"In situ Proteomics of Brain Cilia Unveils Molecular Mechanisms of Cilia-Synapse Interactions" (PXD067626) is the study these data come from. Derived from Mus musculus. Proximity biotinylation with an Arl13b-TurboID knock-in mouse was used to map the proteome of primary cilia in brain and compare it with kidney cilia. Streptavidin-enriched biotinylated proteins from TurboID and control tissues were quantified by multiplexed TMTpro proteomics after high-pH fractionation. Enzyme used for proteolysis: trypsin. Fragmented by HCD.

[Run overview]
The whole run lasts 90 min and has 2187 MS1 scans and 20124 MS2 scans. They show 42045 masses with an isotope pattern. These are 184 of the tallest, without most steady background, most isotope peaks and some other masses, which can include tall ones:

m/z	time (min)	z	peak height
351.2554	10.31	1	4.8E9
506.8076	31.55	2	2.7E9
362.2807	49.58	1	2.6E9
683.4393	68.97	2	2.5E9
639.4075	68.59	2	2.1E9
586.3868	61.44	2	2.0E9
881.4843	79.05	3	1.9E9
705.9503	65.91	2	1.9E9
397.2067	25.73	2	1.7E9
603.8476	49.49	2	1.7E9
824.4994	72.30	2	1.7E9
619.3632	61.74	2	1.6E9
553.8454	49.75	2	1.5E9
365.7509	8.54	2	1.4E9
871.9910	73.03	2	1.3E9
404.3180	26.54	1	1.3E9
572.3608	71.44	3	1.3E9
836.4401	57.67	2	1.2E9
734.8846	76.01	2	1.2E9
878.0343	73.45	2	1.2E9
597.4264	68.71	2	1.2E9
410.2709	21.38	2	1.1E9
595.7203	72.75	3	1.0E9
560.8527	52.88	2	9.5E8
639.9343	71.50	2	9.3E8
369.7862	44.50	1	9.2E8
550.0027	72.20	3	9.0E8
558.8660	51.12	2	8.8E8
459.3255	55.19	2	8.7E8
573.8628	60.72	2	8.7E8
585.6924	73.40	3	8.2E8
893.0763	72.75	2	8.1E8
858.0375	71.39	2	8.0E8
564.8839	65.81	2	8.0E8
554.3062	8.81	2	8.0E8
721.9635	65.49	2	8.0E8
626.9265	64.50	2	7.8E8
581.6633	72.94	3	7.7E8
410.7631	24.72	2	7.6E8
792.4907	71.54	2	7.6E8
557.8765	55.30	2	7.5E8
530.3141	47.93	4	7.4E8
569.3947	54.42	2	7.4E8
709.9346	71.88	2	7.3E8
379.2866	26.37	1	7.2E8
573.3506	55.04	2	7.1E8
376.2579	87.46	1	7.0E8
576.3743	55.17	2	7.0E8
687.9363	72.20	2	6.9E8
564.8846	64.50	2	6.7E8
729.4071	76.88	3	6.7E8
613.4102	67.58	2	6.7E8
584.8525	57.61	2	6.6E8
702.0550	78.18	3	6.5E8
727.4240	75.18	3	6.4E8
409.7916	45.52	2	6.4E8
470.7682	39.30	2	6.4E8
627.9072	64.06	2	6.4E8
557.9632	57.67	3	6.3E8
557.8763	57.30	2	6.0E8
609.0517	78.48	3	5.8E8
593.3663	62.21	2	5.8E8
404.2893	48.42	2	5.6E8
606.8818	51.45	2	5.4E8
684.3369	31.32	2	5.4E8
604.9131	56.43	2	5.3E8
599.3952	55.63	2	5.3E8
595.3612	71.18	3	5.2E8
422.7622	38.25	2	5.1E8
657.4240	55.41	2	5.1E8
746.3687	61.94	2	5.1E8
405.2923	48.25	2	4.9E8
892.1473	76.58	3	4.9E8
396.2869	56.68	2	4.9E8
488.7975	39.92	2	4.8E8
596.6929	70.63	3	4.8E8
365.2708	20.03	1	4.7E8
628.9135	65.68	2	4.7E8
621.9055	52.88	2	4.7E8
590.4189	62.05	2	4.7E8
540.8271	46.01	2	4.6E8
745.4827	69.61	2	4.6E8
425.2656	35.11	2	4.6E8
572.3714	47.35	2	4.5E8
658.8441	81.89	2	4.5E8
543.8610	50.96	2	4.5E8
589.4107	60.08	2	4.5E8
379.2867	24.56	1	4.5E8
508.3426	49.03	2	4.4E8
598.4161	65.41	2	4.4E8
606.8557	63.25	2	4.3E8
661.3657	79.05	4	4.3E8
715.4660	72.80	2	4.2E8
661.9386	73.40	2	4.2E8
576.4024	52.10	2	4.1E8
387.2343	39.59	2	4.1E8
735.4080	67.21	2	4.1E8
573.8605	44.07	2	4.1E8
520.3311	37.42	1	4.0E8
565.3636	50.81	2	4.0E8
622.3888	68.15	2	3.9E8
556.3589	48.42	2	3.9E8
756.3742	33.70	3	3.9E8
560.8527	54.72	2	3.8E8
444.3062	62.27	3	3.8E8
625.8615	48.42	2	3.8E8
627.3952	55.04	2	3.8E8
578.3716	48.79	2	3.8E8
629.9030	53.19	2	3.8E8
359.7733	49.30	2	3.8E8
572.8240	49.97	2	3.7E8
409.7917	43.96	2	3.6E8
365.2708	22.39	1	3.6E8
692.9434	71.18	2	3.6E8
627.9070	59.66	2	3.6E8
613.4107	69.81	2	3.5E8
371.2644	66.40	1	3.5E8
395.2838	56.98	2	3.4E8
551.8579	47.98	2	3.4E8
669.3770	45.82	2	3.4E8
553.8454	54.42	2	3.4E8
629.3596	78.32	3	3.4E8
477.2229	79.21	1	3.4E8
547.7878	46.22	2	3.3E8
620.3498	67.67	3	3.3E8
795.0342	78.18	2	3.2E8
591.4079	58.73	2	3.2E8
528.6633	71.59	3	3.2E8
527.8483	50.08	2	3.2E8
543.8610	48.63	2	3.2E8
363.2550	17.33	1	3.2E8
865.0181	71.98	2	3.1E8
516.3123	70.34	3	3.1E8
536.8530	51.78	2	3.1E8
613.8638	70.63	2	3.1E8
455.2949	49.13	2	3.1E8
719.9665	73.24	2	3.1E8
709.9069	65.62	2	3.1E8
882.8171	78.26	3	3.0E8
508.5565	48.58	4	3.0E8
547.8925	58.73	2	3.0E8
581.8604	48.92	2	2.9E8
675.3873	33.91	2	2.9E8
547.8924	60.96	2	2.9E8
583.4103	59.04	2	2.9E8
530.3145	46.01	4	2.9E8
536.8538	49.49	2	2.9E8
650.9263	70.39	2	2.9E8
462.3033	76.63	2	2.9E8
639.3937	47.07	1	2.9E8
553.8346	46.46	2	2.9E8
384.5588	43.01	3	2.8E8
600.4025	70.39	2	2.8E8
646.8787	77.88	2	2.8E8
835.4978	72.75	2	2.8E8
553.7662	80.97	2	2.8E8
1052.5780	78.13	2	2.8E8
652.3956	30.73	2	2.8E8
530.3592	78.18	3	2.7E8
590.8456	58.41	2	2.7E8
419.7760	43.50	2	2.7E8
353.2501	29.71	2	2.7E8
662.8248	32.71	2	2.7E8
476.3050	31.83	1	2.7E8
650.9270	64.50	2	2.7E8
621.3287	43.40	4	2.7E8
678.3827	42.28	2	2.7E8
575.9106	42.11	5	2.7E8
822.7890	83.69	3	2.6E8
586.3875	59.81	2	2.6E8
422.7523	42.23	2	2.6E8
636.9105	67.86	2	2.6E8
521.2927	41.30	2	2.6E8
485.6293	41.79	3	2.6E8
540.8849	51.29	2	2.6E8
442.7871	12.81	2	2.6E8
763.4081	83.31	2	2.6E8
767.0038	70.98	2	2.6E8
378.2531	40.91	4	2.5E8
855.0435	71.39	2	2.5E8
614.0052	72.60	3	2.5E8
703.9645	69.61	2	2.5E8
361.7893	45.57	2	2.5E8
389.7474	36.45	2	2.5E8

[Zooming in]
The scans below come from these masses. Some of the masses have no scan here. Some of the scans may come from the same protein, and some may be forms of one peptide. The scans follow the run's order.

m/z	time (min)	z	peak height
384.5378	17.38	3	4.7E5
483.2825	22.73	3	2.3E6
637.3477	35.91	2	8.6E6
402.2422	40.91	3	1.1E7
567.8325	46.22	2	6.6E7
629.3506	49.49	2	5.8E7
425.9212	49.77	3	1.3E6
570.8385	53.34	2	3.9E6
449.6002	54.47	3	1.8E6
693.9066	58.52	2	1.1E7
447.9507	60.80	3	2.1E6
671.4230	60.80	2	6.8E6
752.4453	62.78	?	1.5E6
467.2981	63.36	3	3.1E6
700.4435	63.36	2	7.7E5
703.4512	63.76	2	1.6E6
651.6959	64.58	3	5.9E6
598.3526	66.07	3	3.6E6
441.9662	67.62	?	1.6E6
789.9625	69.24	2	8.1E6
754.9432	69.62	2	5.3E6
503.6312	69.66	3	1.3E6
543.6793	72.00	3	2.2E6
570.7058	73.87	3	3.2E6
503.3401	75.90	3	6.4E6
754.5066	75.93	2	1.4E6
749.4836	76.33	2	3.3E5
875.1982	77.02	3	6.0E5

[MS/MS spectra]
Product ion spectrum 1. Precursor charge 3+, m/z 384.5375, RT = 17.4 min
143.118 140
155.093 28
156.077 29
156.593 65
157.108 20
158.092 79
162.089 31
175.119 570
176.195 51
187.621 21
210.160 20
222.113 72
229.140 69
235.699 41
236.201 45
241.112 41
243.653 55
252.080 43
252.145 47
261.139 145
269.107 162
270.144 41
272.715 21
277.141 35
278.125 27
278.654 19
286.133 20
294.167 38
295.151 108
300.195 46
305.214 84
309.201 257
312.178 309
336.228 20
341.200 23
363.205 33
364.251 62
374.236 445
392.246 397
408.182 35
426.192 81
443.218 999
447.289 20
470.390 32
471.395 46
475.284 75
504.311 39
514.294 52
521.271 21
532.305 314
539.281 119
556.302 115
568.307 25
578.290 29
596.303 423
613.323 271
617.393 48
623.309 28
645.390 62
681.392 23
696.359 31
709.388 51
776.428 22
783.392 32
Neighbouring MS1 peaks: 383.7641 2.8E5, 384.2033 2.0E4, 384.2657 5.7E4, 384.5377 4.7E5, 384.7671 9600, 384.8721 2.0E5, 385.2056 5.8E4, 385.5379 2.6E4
Rank 1: [TMTpro]-SM[Oxidation]GIMHR (confidence 99%)
Identified fragments: y3 (443.218), y1 (175.119), b3 (596.303), b1 (392.246), b3-CH4SO (532.305), y2 (312.178), y5 (613.323), int MH (269.107), b2 (539.281), y4 (556.302), y2-NH3 (295.151), tag ion (305.214), y3-NH3 (426.192), y1-NH3 (158.092), b2-CH4SO (475.284), y3^2 (222.113), y2^2 (156.593), a1 (364.251), b4-CH4SO (645.390), b4 (709.388), y4-NH3^2 (270.144), int MH-CO (241.112), y2-H2O (294.167), parent-CH4SO^3 (363.205), y6-CH4SO (696.359), b3-H2O (578.290), a3 (568.307), a4 (681.392), b5-CH4SO (776.428), b2-H2O (521.271), y1-H2O (157.108), y4^2 (278.654)

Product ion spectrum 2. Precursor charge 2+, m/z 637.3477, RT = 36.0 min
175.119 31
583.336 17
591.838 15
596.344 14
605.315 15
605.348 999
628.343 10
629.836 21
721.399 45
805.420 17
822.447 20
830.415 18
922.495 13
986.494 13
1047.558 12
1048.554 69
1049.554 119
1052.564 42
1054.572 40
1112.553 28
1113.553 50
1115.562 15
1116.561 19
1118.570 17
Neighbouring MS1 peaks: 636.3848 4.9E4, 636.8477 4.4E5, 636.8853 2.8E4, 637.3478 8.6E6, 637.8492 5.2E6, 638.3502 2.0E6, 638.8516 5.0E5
Rank 1: [TMTpro]-M[Oxidation]TFGTAGLR (confidence 90%)
Identified fragments: parent-CH4SO^2 (605.348), y7 (721.399), y1 (175.119), y8 (822.447), y8-NH3 (805.420), b7-CH4SO (922.495), b7 (986.494), parent-H2O^2 (628.343)

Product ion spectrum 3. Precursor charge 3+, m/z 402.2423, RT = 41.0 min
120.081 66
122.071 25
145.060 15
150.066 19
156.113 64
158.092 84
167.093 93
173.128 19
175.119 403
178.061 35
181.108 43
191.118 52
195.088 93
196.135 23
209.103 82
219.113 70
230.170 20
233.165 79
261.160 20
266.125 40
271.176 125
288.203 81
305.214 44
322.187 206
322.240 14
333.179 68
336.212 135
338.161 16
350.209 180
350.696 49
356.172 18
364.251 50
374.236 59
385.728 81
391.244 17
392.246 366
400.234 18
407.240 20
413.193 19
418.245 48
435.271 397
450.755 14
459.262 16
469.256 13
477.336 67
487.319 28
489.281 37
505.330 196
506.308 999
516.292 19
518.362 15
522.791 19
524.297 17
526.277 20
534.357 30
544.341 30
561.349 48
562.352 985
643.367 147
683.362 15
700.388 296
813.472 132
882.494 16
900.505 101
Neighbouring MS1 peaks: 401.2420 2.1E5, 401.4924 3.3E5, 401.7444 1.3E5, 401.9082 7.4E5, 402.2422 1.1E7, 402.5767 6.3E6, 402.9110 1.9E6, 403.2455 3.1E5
Rank 1: [TMTpro]-SLGHAFIR (confidence 99%)
Identified fragments: y4 (506.308), b3 (562.352), y1 (175.119), y3 (435.271), b1 (392.246), y6 (700.388), y5^2 (322.187), b2 (505.330), b4^2 (350.209), y5 (643.367), y7 (813.472), y2-NH3 (271.176), int GH-CO (167.093), int GH (195.088), y1-NH3 (158.092), int HA (209.103), b5^2 (385.728), y2 (288.203), int FI-CO (233.165), int AF (219.113), a2 (477.336), F immonium (120.081), int AF-CO (191.118), a1 (364.251), y6^2 (350.696), y3-NH3 (418.245), tag ion (305.214), int HA-CO (181.108), int GHA (266.125), y4-NH3 (489.281), b3-H2O (544.341), a3 (534.357), b2-H2O (487.319), y7^2 (407.240), int FI (261.160), int GHAF (413.193), int HAF (356.172), b6^2 (459.262), y6-NH3 (683.362), int HAFI (469.256)

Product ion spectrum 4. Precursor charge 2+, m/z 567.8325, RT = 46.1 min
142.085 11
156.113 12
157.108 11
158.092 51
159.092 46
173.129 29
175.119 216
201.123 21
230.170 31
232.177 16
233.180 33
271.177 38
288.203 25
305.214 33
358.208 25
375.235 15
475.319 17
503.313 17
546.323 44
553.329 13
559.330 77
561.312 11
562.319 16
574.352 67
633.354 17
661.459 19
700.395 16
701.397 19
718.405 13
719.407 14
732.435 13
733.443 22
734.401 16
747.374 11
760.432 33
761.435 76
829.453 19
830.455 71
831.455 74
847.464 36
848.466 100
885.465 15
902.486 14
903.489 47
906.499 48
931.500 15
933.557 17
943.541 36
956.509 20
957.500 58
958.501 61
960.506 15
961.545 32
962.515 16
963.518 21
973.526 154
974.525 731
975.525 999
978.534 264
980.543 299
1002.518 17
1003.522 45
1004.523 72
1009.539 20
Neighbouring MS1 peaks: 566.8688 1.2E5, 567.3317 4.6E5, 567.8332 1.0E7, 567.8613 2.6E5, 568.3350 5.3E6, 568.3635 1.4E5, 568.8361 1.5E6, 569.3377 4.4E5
Rank 1: [TMTpro]-PTAWSLR (confidence 99%)
Identified fragments: y1 (175.119), b3 (574.352), y1-NH3 (158.092), W immonium (159.092), y2-NH3 (271.177), b5 (847.464), b4 (760.432), tag ion (305.214), y3-NH3 (358.208), y2 (288.203), b5-H2O (829.453), b2 (503.313), a2 (475.319), y3 (375.235), a4 (732.435), y4 (561.312), y1-H2O (157.108)

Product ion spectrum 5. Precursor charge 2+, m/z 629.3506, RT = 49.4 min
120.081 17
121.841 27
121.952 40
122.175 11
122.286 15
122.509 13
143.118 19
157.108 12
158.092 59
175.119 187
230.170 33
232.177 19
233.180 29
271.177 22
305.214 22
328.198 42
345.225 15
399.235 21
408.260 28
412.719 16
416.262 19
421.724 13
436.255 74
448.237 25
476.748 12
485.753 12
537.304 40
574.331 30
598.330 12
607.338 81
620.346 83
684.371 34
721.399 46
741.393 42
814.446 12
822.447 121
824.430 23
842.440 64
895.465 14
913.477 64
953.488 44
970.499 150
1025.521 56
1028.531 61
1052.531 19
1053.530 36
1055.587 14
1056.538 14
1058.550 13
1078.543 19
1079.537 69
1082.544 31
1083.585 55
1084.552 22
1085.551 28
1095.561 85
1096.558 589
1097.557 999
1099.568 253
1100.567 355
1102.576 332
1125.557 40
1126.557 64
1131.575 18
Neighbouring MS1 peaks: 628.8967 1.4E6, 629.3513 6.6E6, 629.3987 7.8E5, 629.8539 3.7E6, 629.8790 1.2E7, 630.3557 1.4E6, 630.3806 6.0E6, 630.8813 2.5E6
Compared with scan 2, the neutral mass is about 15.99 Da lighter. The peaks in common include that scan's y1, y7 and y8. Shifted by that mass: that scan's b7 to 970.499.
Rank 1: [TMTpro]-MTFGTAGLR (confidence 99%)
Identified fragments: y1 (175.119), b7 (970.499), y8 (822.447), parent-H2O^2 (620.346), b1 (436.255), b6 (913.477), b5 (842.440), y1-NH3 (158.092), b8 (1083.585), y7 (721.399), y3-NH3 (328.198), b4 (741.393), b2 (537.304), b3 (684.371), y6 (574.331), a1 (408.260), b5-H2O (824.430), y2-NH3 (271.177), tag ion (305.214), y4-NH3 (399.235), y4 (416.262), F immonium (120.081), y3 (345.225), a8 (1055.587), b6-H2O (895.465), y1-H2O (157.108), a5 (814.446)

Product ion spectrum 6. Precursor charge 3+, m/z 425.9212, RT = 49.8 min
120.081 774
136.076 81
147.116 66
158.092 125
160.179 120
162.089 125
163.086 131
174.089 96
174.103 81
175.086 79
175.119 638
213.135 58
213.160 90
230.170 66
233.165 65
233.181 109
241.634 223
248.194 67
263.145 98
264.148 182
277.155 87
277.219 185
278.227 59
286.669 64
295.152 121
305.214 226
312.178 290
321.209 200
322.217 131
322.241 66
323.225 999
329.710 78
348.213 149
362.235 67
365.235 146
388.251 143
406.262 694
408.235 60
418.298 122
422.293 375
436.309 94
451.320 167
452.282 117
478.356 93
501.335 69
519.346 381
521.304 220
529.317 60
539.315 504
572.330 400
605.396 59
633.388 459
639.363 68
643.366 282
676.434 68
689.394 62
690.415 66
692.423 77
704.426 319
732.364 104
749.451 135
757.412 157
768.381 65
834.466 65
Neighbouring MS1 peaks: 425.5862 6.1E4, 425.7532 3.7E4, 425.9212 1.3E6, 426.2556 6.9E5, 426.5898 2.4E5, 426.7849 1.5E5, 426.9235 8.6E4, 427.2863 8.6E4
Rank 1: [TMTpro]-TLNAFLHR (confidence 99%)
Identified fragments: F immonium (120.081), b1 (406.262), y1 (175.119), b3 (633.388), y4 (572.330), b2 (519.346), b4 (704.426), y2 (312.178), y5 (643.366), tag ion (305.214), y6 (757.412), y1-NH3 (158.092), y2-NH3 (295.152), b2-H2O (501.335), a4 (676.434), b5-NH3 (834.466), y4^2 (286.669), y3-NH3 (408.235), a3 (605.396), y3^2 (213.135)

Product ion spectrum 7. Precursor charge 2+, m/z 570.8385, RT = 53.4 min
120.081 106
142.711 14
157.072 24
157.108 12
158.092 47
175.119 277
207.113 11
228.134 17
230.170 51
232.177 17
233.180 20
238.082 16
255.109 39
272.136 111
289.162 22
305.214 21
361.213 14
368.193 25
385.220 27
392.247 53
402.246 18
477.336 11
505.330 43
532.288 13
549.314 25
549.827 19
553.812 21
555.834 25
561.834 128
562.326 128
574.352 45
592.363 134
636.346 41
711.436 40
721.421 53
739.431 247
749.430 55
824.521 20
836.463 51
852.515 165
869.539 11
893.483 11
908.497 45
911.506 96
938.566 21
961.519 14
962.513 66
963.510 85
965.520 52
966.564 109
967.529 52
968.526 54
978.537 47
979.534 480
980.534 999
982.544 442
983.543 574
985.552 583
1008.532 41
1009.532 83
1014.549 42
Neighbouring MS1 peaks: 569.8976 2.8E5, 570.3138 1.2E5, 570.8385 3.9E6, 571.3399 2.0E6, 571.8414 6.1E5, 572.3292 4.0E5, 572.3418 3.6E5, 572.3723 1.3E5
Rank 1: [TMTpro]-SLSFLNR (confidence 99%)
Identified fragments: y1 (175.119), b4 (739.431), b5 (852.515), b3 (592.363), parent-NH3^2 (562.326), parent-H2O^2 (561.834), y2-NH3 (272.136), b6 (966.564), F immonium (120.081), y6 (749.430), b1 (392.247), b4-H2O (721.421), y1-NH3 (158.092), b3-H2O (574.352), b2 (505.330), y5 (636.346), a4 (711.436), y3-NH3 (385.220), y4 (549.314), y2 (289.162), tag ion (305.214), a6 (938.566), a5 (824.521), y3 (402.246), y4-NH3 (532.288), y1-H2O (157.108), a2 (477.336)

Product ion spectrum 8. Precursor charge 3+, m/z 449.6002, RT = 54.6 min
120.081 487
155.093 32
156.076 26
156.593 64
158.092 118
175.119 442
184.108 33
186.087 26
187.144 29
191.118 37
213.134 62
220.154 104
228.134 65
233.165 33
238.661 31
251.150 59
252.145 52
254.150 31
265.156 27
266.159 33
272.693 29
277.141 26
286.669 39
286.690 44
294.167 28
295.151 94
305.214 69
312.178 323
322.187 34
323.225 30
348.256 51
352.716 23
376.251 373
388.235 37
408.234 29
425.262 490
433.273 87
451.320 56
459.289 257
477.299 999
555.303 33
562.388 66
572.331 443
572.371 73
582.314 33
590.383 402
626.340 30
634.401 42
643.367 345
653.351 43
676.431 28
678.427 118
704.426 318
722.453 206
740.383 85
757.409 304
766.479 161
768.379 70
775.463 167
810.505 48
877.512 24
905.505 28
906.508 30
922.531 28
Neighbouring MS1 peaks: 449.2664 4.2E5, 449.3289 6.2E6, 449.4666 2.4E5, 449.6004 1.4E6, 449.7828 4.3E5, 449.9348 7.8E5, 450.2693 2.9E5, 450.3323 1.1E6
Against scan 6, the neutral mass is about 71.04 Da heavier. Shared peaks include scan 6's y1, y2, y3^2, y4, y4^2, y5 and y6. Shifted by that mass: scan 6's b1 to 477.299 (b2 here), b2 to 590.383 (b3 here), b3 to 704.426 (b4 here), b4 to 775.463 (b5 here).
Rank 1: [TMTpro]-ATLNAFLHR (confidence 99%)
Identified fragments: b2 (477.299), y3 (425.262), F immonium (120.081), y4 (572.331), y1 (175.119), b3 (590.383), b1 (376.251), y5 (643.367), y2 (312.178), b4 (704.426), y6 (757.409), b2-H2O (459.289), b5 (775.463), y1-NH3 (158.092), y2-NH3 (295.151), y6-NH3 (740.383), b3-H2O (572.371), tag ion (305.214), a3 (562.388), int LN (228.134), y2^2 (156.593), y3^2 (213.134), int LH (251.150), a1 (348.256), y4^2 (286.669), y5^2 (322.187), y4-NH3 (555.303), b6-NH3 13C (906.508), y5-NH3 (626.340), y3-NH3 (408.234), b6-NH3 (905.505), a4 (676.431), b6 (922.531), y2-H2O (294.167), int NA (186.087)

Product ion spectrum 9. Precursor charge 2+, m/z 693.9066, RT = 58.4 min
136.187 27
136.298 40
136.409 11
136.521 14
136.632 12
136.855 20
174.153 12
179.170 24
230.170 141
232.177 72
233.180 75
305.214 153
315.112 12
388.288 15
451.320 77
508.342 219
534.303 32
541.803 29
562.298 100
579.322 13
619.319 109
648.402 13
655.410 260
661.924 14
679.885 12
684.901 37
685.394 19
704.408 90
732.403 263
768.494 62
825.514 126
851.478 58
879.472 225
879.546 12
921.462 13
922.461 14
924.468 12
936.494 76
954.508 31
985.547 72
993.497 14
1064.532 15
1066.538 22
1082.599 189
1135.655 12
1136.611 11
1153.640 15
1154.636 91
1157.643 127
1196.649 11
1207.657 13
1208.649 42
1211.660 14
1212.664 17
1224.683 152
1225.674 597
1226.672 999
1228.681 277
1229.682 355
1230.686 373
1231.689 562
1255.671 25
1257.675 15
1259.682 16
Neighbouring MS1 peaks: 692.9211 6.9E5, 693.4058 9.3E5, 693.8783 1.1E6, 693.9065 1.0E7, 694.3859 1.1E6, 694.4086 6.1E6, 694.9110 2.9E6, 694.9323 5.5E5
Rank 1: [TMTpro]-PC[Carbamidomethyl]GLFGK[TMTpro] (confidence 99%)
Identified fragments: b4 (732.403), y3 (655.410), b5 (879.472), y2 (508.342), tag ion (305.214), y5 (825.514), b3 (619.319), b2 (562.298), a4 (704.408), y1 (451.320), b6 (936.494), y6 (985.547), y4 (768.494), a5 (851.478), parent-H2O^2 (684.901), a2 (534.303), parent-NH3^2 (685.394)

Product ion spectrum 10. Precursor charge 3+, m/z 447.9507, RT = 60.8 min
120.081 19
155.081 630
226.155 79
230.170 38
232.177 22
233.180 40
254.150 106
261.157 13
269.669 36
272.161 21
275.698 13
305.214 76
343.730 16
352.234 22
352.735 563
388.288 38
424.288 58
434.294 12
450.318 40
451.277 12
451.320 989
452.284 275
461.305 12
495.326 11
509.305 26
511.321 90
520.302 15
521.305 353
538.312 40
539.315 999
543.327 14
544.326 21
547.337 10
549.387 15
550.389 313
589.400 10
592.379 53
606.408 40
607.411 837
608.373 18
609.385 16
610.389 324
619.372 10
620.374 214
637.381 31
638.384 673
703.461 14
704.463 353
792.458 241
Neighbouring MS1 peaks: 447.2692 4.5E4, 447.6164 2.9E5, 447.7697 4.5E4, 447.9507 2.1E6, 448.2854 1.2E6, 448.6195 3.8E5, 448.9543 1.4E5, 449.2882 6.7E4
Rank 1: [TMTpro]-FSVPGVK[TMTpro] (confidence 99%)
Identified fragments: b2 (539.315), y1 (451.320), y3 (607.411), b3 (638.384), int PG (155.081), y4^2 (352.735), b2-H2O (521.305), y4 (704.463), a3 (610.389), y2 (550.389), b1 (452.284), b5 (792.458), b3-H2O (620.374), int VPG (254.150), a2 (511.321), tag ion (305.214), a1 (424.288), F immonium (120.081), y2^2 (275.698), y1-NH3 (434.294), y3-H2O (589.400)

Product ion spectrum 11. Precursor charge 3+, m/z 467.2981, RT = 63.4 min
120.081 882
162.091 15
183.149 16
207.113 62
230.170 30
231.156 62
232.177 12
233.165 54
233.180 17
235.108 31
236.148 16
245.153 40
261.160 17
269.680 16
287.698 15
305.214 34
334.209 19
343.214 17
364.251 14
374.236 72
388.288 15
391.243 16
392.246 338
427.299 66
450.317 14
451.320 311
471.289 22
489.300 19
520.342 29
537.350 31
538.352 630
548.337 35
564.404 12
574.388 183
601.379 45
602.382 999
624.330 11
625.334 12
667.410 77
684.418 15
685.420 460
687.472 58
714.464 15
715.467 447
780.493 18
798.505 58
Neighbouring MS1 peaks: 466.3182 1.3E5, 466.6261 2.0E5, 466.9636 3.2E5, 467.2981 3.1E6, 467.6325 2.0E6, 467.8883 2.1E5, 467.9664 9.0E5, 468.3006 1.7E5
Rank 1: [TMTpro]-SPIIFSK[TMTpro] (confidence 99%)
Identified fragments: b3 (602.382), F immonium (120.081), y2 (538.352), y3 (685.420), b4 (715.467), b1 (392.246), y1 (451.320), a3 (574.388), y3-H2O (667.410), int FS-CO (207.113), y4 (798.505), a4 (687.472), int IF-CO (233.165), tag ion (305.214), int FS (235.108), y2-H2O (520.342), b2-H2O (471.289), b2 (489.300), y3-H2O^2 (334.209), y4-H2O (780.493), y3^2 (343.214), int IF (261.160), y4-NH3^2 (391.243), y2^2 (269.680), a1 (364.251)

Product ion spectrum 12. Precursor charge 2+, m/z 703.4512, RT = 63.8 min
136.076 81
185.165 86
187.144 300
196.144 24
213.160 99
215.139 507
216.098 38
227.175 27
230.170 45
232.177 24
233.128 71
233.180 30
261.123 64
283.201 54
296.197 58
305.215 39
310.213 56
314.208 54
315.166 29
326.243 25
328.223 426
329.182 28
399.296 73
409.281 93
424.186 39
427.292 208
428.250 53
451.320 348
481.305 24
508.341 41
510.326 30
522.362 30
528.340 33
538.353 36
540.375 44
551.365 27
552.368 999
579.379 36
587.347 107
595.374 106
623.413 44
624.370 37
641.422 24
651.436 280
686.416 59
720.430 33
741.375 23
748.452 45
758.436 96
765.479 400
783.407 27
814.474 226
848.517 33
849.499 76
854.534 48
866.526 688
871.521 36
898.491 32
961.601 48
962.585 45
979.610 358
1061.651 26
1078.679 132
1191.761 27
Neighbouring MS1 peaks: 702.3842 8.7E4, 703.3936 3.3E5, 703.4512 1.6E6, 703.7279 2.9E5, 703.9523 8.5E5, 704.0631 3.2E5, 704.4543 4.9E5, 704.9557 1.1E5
Rank 1: TLIVLTNVTK[TMTpro] (confidence 99%)
Identified fragments: y2 (552.368), y5 (866.526), b2 (215.139), b3 (328.223), y4 (765.479), y6 (979.610), y1 (451.320), a2 (187.144), y3 (651.436), b4 (427.292), y7 (1078.679), int IV (213.160), b4-H2O (409.281), int IV-CO (185.165), y5-NH3 (849.499), a4 (399.296), int VLT-H2O (296.197), b3-H2O (310.213), int VLT (314.208), int VLTN (428.250), b8 (854.534), y6-H2O (961.601), y6-NH3 (962.585), y4-NH3 (748.452), b5 (540.375), b6-H2O (623.413), tag ion (305.215), int TN (216.098), y5-H2O (848.517), b5-H2O (522.362), int TNV (315.166), int LTN (329.182), y8 (1191.761), int LI (227.175), y7-NH3 (1061.651), int LIV (326.243), b6 (641.422), y6-H2O^2 (481.305)

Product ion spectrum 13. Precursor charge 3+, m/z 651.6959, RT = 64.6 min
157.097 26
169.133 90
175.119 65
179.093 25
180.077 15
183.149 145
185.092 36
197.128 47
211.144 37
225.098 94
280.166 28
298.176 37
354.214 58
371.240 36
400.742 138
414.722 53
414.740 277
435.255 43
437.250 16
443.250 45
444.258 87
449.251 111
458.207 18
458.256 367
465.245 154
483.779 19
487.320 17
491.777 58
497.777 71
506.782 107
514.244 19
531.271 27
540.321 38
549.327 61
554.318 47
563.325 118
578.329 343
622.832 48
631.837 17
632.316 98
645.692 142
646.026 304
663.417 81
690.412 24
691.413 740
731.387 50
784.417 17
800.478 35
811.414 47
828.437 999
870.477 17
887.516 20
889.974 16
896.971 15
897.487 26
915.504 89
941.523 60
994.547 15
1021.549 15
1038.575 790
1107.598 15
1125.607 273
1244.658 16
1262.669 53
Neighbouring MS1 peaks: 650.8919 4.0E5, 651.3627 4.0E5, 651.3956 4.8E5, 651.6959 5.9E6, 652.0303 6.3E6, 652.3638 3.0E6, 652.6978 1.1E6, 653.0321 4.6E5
Rank 1: [TMTpro]-C[Carbamidomethyl]LLHSPIPVTC[Carbamidomethyl]PVR (confidence 99%)
Identified fragments: y7 (828.437), y9 (1038.575), b3 (691.413), b5^2 (458.256), b2 (578.329), parent-NH3^3 (646.026), b4^2 (414.740), y10 (1125.607), b1 (465.245), int PI-CO (183.149), parent-H2O^3 (645.692), b7^2 (563.325), b5-H2O^2 (449.251), b6^2 (506.782), y5 (632.316), int HS (225.098), int PV-CO (169.133), b5 (915.504), a3 (663.417), b6-H2O^2 (497.777), y1 (175.119), y8 (941.523), y3-NH3 (354.214), y7^2 (414.722), y11 (1262.669), y6 (731.387), y11-H2O^2 (622.832), int PV (197.128), b7-H2O^2 (554.318), y7-NH3 (811.414), int PI (211.144), int SPI (298.176), y3 (371.240), int SP (185.092), int SPI-H2O (280.166), y4 (531.271), b5-H2O (897.487), int SP-CO (157.097), y4-NH3 (514.244), int PVTC[Carbamidomethyl] (458.207), y11^2 (631.837), a1 (437.250), y11-H2O (1244.658), y9-NH3 (1021.549), b6-H2O (994.547), y10-H2O (1107.598)

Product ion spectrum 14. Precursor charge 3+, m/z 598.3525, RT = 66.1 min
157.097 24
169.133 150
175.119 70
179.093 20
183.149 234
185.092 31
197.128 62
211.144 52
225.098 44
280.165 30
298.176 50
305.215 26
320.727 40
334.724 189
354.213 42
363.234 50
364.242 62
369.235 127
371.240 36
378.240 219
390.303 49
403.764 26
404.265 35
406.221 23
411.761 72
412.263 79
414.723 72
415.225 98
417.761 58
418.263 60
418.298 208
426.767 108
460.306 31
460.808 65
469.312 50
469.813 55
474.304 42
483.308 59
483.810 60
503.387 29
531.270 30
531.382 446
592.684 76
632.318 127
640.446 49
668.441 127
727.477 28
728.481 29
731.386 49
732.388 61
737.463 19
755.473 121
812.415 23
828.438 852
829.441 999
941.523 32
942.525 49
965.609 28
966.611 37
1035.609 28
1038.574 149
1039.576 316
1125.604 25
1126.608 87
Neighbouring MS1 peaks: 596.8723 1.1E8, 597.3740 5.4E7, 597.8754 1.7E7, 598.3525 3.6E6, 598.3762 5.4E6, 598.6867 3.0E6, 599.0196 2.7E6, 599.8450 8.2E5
Compared with scan 13, the neutral mass is about 160.03 Da lighter. The peaks in common include scan 13's y4, y5, y6, y7, y7^2, y8, y9 and y10. Shifted by that mass, divided by the ion's charge: that scan's b2 to 418.298 (b1 here), b3 to 531.382 (b2 here), b4^2 to 334.724 (b3^2 here), b5 to 755.473 (b4 here), b5^2 to 378.240 (b4^2 here).
Rank 1: [TMTpro]-LLHSPIPVTC[Carbamidomethyl]PVR (confidence 99%)
Identified fragments: y7 (828.438), b2 (531.382), int PI-CO (183.149), b4^2 (378.240), b1 (418.298), b3^2 (334.724), int PV-CO (169.133), y9 (1038.574), b4-H2O^2 (369.235), y5 (632.318), b3 (668.441), b4 (755.473), b5^2 (426.767), y7^2 (414.723), y1 (175.119), int PV (197.128), b5-H2O^2 13C (418.263), b6^2 13C (483.810), b6^2 (483.308), b5-H2O^2 (417.761), int PI (211.144), int SPI (298.176), a1 (390.303), y6 (731.386), a3 (640.446), int HS (225.098), b6-H2O^2 (474.304), y3-NH3 (354.213), y3 (371.240), y8 (941.523), int SP (185.092), y4 (531.270), int SPI-H2O (280.165), a2 (503.387), b6 (965.609), a4 (727.477), tag ion (305.215), y10 (1125.604), int SP-CO (157.097), b4-H2O (737.463)

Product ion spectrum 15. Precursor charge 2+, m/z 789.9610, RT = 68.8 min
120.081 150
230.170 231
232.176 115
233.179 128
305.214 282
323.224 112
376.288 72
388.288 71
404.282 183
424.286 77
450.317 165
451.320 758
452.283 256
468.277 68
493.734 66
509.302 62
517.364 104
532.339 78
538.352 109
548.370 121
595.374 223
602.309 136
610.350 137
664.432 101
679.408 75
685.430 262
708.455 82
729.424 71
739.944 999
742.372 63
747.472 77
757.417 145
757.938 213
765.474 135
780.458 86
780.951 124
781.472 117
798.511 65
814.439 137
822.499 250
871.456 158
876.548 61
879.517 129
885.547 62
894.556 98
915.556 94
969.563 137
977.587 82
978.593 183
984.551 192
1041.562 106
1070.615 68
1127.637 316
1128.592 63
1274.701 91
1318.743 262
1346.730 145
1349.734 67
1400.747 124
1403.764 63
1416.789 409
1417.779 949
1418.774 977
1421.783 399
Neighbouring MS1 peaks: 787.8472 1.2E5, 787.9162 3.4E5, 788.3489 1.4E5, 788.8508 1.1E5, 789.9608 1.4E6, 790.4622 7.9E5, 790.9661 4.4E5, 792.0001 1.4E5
Rank 1: [TMTpro]-FGTFGGLGSK[TMTpro] (confidence 99%)
Identified fragments: y1 (451.320), y9 (1127.637), tag ion (305.214), b1 (452.283), y6 (822.499), y3 (595.374), b7 (984.551), b6 (871.456), F immonium (120.081), b4 (757.417), b5 (814.439), b3 (610.350), y7 (969.563), y5 (765.474), parent-H2O^2 (780.951), y2 (538.352), b8 (1041.562), y4 (708.455), a1 (424.286), y5-H2O (747.472), a4 (729.424), y8 (1070.615), b9 (1128.592), b2 (509.302)

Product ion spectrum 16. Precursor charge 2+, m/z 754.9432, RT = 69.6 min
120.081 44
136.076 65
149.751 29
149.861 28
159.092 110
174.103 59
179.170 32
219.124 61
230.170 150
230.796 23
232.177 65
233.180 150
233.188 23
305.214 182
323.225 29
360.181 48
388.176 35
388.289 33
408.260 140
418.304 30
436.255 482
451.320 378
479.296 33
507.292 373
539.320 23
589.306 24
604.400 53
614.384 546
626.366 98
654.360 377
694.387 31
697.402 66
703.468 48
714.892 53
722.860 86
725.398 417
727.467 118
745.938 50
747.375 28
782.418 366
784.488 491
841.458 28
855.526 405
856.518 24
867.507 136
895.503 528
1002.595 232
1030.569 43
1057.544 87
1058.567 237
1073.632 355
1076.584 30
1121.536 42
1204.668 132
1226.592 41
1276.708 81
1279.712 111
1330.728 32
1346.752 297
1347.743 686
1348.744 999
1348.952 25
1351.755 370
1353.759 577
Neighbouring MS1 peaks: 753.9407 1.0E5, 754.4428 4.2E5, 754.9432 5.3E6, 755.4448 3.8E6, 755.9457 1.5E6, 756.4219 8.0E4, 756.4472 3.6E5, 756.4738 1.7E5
Rank 1: [TMTpro]-MAFAGIYK[TMTpro] (confidence 99%)
Identified fragments: y2 (614.384), b6 (895.503), y4 (784.488), b1 (436.255), b4 (725.398), y5 (855.526), y1 (451.320), b3 (654.360), b2 (507.292), b5 (782.418), y7 (1073.632), b7 (1058.567), y6 (1002.595), tag ion (305.214), a1 (408.260), a6 (867.507), y3 (727.467), a3 (626.366), a4 (697.402), Y immonium (136.076), parent-H2O^2 (745.938), F immonium (120.081), a7 (1030.569), a2 (479.296)

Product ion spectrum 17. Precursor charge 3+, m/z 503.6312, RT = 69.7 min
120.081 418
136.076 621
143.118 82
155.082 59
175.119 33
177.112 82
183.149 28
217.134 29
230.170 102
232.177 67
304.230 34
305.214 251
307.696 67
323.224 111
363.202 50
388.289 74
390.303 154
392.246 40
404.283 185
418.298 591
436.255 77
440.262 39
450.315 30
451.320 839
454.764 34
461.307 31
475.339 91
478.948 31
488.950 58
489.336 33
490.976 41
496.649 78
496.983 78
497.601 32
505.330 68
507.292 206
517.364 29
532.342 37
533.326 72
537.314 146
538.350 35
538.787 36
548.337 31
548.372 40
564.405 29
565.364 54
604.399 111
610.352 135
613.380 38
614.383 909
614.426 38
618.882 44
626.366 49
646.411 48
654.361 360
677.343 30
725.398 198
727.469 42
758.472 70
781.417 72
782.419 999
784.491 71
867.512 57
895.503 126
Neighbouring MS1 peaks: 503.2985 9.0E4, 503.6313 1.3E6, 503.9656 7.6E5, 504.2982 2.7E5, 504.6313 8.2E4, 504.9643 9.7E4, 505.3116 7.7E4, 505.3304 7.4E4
Same neutral mass as scan 16, at another charge and at about the same time. Shared peaks include scan 16's b3, b4, b5, b6, y1, y2, y3 and y4.
Rank 1: [TMTpro]-MAFAGIYK[TMTpro] (confidence 99%)
Identified fragments: b5 (782.419), y2 (614.383), y1 (451.320), Y immonium (136.076), F immonium (120.081), b3 (654.361), tag ion (305.214), b2 (507.292), b4 (725.398), b6 (895.503), b1 (436.255), y4 (784.491), y2^2 (307.696), a6 (867.512), a3 (626.366), y3 (727.469)

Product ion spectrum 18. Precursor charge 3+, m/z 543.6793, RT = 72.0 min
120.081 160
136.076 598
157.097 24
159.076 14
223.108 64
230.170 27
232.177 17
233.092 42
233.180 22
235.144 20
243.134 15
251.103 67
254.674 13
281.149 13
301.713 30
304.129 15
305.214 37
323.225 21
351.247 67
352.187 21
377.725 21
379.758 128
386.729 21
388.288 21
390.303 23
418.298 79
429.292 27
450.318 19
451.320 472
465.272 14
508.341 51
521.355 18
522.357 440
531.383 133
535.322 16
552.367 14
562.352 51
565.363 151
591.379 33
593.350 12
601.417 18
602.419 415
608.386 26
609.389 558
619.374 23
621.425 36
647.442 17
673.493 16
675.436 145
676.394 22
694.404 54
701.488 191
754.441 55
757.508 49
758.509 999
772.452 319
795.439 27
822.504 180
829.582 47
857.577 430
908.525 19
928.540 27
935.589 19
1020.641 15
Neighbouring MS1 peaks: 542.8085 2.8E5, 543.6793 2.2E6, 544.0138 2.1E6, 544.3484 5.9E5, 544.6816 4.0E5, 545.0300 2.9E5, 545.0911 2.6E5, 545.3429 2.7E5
Rank 1: [TMTpro]-LLAVGVYSAK[TMTpro] (confidence 99%)
Identified fragments: b5 (758.509), Y immonium (136.076), y3 (609.389), y1 (451.320), y2 (522.357), b6 (857.577), b3 (602.419), y4 (772.452), b4 (701.488), b2 (531.383), b1 (418.298), int YS (251.103), int YS-CO (223.108), y4-H2O (754.441), a6 (829.582), int YS-H2O (233.092), tag ion (305.214), y3-H2O (591.379), y6 (928.540), int VG (157.097), a1 (390.303), y4^2 (386.729), y4-H2O^2 (377.725), a4 (673.493), b7 (1020.641), int SA (159.076)

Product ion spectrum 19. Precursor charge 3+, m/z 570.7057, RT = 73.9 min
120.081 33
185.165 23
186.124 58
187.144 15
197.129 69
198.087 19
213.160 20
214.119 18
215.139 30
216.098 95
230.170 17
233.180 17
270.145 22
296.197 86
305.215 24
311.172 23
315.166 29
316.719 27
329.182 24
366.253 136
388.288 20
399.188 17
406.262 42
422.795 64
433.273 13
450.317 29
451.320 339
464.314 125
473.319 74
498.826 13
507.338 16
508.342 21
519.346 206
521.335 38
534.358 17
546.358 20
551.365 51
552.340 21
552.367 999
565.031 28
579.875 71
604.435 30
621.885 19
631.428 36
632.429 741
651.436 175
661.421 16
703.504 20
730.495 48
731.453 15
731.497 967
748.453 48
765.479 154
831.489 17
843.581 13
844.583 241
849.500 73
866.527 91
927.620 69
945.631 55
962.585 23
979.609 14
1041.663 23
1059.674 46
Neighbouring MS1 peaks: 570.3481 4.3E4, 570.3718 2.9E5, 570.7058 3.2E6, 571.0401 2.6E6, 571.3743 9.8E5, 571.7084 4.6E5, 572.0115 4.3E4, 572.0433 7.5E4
Compared with scan 12, this peptide measures about 304.21 Da heavier. Recurring here: scan 12's y1, y2, y3, y4, y5 and y6. Moved by the same mass: that scan's b2 to 519.346, b3 to 632.429, b4 to 731.497, b5 to 844.583, b6 to 945.631.
Rank 1: [TMTpro]-TLIVLTNVTK[TMTpro] (confidence 99%)
Identified fragments: y2 (552.367), b4 (731.497), b3 (632.429), y1 (451.320), b5 (844.583), b2 (519.346), y3 (651.436), y4 (765.479), int TN (216.098), y5 (866.527), y5-NH3 (849.500), b6-H2O (927.620), int LT-H2O (197.129), int NV-CO (186.124), b6 (945.631), y4-NH3 (748.453), b7 (1059.674), b1 (406.262), a3 (604.435), int LT (215.139), int TNV (315.166), parent-NH3^3 (565.031), tag ion (305.215), int LTN (329.182), int LTN-H2O (311.172), int IV-CO (185.165), y6-NH3 (962.585), b7-H2O (1041.663), int IV (213.160), a4 (703.504), int TN-H2O (198.087), int NV (214.119), y2-H2O (534.358), int LT-CO (187.144), y6 (979.609)

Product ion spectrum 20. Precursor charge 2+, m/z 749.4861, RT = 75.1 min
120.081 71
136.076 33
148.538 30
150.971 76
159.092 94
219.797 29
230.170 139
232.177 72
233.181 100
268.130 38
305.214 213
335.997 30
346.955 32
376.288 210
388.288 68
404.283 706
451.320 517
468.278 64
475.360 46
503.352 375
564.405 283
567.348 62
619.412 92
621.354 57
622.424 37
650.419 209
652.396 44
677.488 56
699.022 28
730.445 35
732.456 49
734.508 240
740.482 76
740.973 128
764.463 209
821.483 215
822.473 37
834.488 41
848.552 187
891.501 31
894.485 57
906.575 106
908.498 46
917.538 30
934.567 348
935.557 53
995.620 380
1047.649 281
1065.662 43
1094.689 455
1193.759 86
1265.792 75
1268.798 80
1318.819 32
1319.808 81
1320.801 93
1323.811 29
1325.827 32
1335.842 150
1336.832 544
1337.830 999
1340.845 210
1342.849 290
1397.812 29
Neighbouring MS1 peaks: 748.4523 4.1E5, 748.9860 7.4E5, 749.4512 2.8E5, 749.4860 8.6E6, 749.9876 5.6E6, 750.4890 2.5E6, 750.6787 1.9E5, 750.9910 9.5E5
Rank 1: [TMTpro]-VVFNGLLK[TMTpro] (confidence 99%)
Identified fragments: b1 (404.283), y1 (451.320), y7 (1094.689), y6 (995.620), b2 (503.352), b6 (934.567), y2 (564.405), b7 (1047.649), y4 (734.508), b5 (821.483), tag ion (305.214), a1 (376.288), b3 (650.419), b4 (764.463), y5 (848.552), parent-NH3^2 (740.973), a6 (906.575), parent-H2O^2 (740.482), F immonium (120.081), y3 (677.488), a2 (475.360), a3 (622.424), b6-NH3 (917.538)

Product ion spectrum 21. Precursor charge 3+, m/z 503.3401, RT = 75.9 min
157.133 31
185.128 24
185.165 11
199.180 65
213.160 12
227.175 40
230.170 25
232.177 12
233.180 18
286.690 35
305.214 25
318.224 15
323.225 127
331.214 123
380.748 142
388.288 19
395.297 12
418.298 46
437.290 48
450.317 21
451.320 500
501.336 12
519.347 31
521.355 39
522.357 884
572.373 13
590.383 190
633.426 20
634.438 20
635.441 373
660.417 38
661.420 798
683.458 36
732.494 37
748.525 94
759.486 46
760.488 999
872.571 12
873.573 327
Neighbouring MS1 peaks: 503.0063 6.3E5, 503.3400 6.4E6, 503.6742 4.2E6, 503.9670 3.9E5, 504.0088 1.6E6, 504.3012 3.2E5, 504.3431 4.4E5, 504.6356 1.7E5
Rank 1: [TMTpro]-LTAAVLLAK[TMTpro] (confidence 99%)
Identified fragments: b5 (760.488), y2 (522.357), b4 (661.420), y1 (451.320), y3 (635.441), b6 (873.573), b3 (590.383), y4 (748.525), int LL-CO (199.180), b1 (418.298), int LL (227.175), a5 (732.494), int LA-CO (157.133), b2 (519.347), tag ion (305.214), int LA (185.128), a4 (633.426), y3^2 (318.224), b3-H2O (572.373), b2-H2O (501.336), int VL (213.160), int VL-CO (185.165)

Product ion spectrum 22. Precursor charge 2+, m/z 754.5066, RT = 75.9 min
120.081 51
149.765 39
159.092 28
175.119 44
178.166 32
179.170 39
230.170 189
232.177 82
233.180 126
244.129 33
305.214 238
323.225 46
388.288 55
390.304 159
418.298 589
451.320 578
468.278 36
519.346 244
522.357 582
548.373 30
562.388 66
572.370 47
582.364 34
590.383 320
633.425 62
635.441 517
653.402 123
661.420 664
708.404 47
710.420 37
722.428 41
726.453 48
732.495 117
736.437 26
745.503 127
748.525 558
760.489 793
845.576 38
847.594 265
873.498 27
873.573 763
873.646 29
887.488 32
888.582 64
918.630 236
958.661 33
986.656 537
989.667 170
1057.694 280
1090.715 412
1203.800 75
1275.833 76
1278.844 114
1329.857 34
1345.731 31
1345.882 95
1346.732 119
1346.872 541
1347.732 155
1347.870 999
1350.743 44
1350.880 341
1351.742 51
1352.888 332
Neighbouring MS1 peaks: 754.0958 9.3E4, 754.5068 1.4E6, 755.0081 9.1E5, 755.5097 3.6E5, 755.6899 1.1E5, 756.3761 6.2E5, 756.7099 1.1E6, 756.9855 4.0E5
Same neutral mass as scan 21, at another charge and at about the same time. The peaks in common include scan 21's b3, b4, b5, b6, y1, y2, y3 and y4.
Rank 1: [TMTpro]-LTAAVLLAK[TMTpro] (confidence 99%)
Identified fragments: b5 (760.489), b6 (873.573), b4 (661.420), b1 (418.298), y2 (522.357), y1 (451.320), y4 (748.525), b7 (986.656), y3 (635.441), y8 (1090.715), b3 (590.383), b8 (1057.694), y5 (847.594), b2 (519.346), tag ion (305.214), y6 (918.630), y7 (989.667), a1 (390.304), parent-H2O^2 (745.503), a5 (732.495), a3 (562.388), a4 (633.425), b3-H2O (572.370), a6 (845.576), int TAA (244.129), a7 (958.661)

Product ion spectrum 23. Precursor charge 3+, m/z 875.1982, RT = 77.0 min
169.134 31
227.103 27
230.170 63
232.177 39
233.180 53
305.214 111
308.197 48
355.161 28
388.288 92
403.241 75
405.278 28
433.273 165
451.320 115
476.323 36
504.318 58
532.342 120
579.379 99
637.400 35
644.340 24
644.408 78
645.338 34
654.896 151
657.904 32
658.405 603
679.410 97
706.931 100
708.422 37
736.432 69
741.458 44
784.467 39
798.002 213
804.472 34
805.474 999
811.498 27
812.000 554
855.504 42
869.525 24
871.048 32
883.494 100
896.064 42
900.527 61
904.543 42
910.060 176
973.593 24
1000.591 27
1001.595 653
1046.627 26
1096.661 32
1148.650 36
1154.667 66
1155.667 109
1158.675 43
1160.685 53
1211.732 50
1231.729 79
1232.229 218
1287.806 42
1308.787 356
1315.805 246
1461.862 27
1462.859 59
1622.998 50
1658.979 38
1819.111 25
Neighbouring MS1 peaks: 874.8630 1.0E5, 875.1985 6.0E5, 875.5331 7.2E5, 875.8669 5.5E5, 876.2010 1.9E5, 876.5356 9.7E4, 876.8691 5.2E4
Rank 1: [TMTpro]-QVFGFK[TMTpro]PPIPVPEQK[TMTpro] (confidence 99%)
Identified fragments: y4 (805.474), y6 (1001.595), b6^2 (658.405), b9^2 (812.000), y9 (1308.787), b6 (1315.805), b11^2 (910.060), b1 (433.273), y9^2 (654.896), b2 (532.342), y1 (451.320), tag ion (305.214), b7^2 (706.931), b5 (883.494), y2 (579.379), b3 (679.410), y4^2 (403.241), b4 (736.432), int PPIPV (504.318), b9 (1622.998), y8 (1211.732), int PPI (308.197), y5 (904.543), a5 (855.504), a6 (1287.806), int FGFK[TMTpro] (784.467), y3 (708.422), int GFK[TMTpro] (637.400), y7-H2O (1096.661), y10^2 (871.048), a1 (405.278), int PEQ (355.161), int PE (227.103), y13^2 (1046.627), b11 (1819.111), parent-NH3^3 (869.525)

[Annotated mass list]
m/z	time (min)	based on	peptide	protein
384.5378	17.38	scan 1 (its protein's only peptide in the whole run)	[TMTpro]-SM[Oxidation]GIMHR	Csnk2a1 (rests on one peptide)
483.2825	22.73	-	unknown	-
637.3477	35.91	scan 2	[TMTpro]-M[Oxidation]TFGTAGLR	Pgm2l1
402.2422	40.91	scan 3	[TMTpro]-SLGHAFIR	Abhd10
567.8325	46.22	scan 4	[TMTpro]-PTAWSLR	Prkce
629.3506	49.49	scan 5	[TMTpro]-MTFGTAGLR	Pgm2l1
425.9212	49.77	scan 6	[TMTpro]-TLNAFLHR	Atad3a
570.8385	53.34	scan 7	[TMTpro]-SLSFLNR	Abhd10
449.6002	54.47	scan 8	[TMTpro]-ATLNAFLHR	Atad3a
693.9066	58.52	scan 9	[TMTpro]-PC[Carbamidomethyl]GLFGK[TMTpro]	Osbpl1a (or a close relative)
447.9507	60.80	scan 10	[TMTpro]-FSVPGVK[TMTpro]	Ahnak
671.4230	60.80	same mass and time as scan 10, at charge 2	[TMTpro]-FSVPGVK[TMTpro]	Ahnak
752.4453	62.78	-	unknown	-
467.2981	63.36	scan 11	[TMTpro]-SPIIFSK[TMTpro]	Fahd2a
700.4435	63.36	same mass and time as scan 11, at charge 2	[TMTpro]-SPIIFSK[TMTpro]	Fahd2a
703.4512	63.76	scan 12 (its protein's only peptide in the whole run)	TLIVLTNVTK[TMTpro]	Mospd2 (rests on one peptide)
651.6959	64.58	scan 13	[TMTpro]-C[Carbamidomethyl]LLHSPIPVTC[Carbamidomethyl]PVR	Abhd10
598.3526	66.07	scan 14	[TMTpro]-LLHSPIPVTC[Carbamidomethyl]PVR	Abhd10
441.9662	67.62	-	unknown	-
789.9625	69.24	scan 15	[TMTpro]-FGTFGGLGSK[TMTpro]	Ahnak
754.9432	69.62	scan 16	[TMTpro]-MAFAGIYK[TMTpro]	Tkt
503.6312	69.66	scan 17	[TMTpro]-MAFAGIYK[TMTpro]	Tkt
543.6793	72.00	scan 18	[TMTpro]-LLAVGVYSAK[TMTpro]	Atad3a
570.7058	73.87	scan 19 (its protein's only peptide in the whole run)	[TMTpro]-TLIVLTNVTK[TMTpro]	Mospd2 (rests on one peptide)
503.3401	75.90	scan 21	[TMTpro]-LTAAVLLAK[TMTpro]	Pgm2l1
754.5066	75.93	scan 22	[TMTpro]-LTAAVLLAK[TMTpro]	Pgm2l1
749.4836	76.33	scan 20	[TMTpro]-VVFNGLLK[TMTpro]	Prkce
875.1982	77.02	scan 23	[TMTpro]-QVFGFK[TMTpro]PPIPVPEQK[TMTpro]	Pgm2l1

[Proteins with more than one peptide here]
- Scans 2, 5, 21, 22 and 23: 3 peptides of Glucose 1,6-bisphosphate synthase (Pgm2l1, Q8CAA7). These scans cover residues 65-73, 133-141 and 278-292 of its 621 residues.
- Scans 3, 7, 13 and 14: 4 peptides of Palmitoyl-protein thioesterase ABHD10, mitochondrial (Abhd10, Q6PE15). These scans cover residues 45-51, 93-100 and 220-233 of its 297 residues.
- Scans 4 and 20: 2 peptides of Protein kinase C epsilon type (Prkce, P16054). These scans cover residues 2-9 and 20-26 of its 737 residues.
- Scans 6, 8 and 18: 3 peptides of ATPase family AAA domain-containing protein 3A (Atad3a, Q925I1). These scans cover residues 255-264 and 430-438 of its 591 residues.
- Scans 10 and 15: 2 peptides of AHNAK nucleoprotein (Ahnak, E9Q616). These scans cover residues 637-643 and 5588-5597 of its 5656 residues.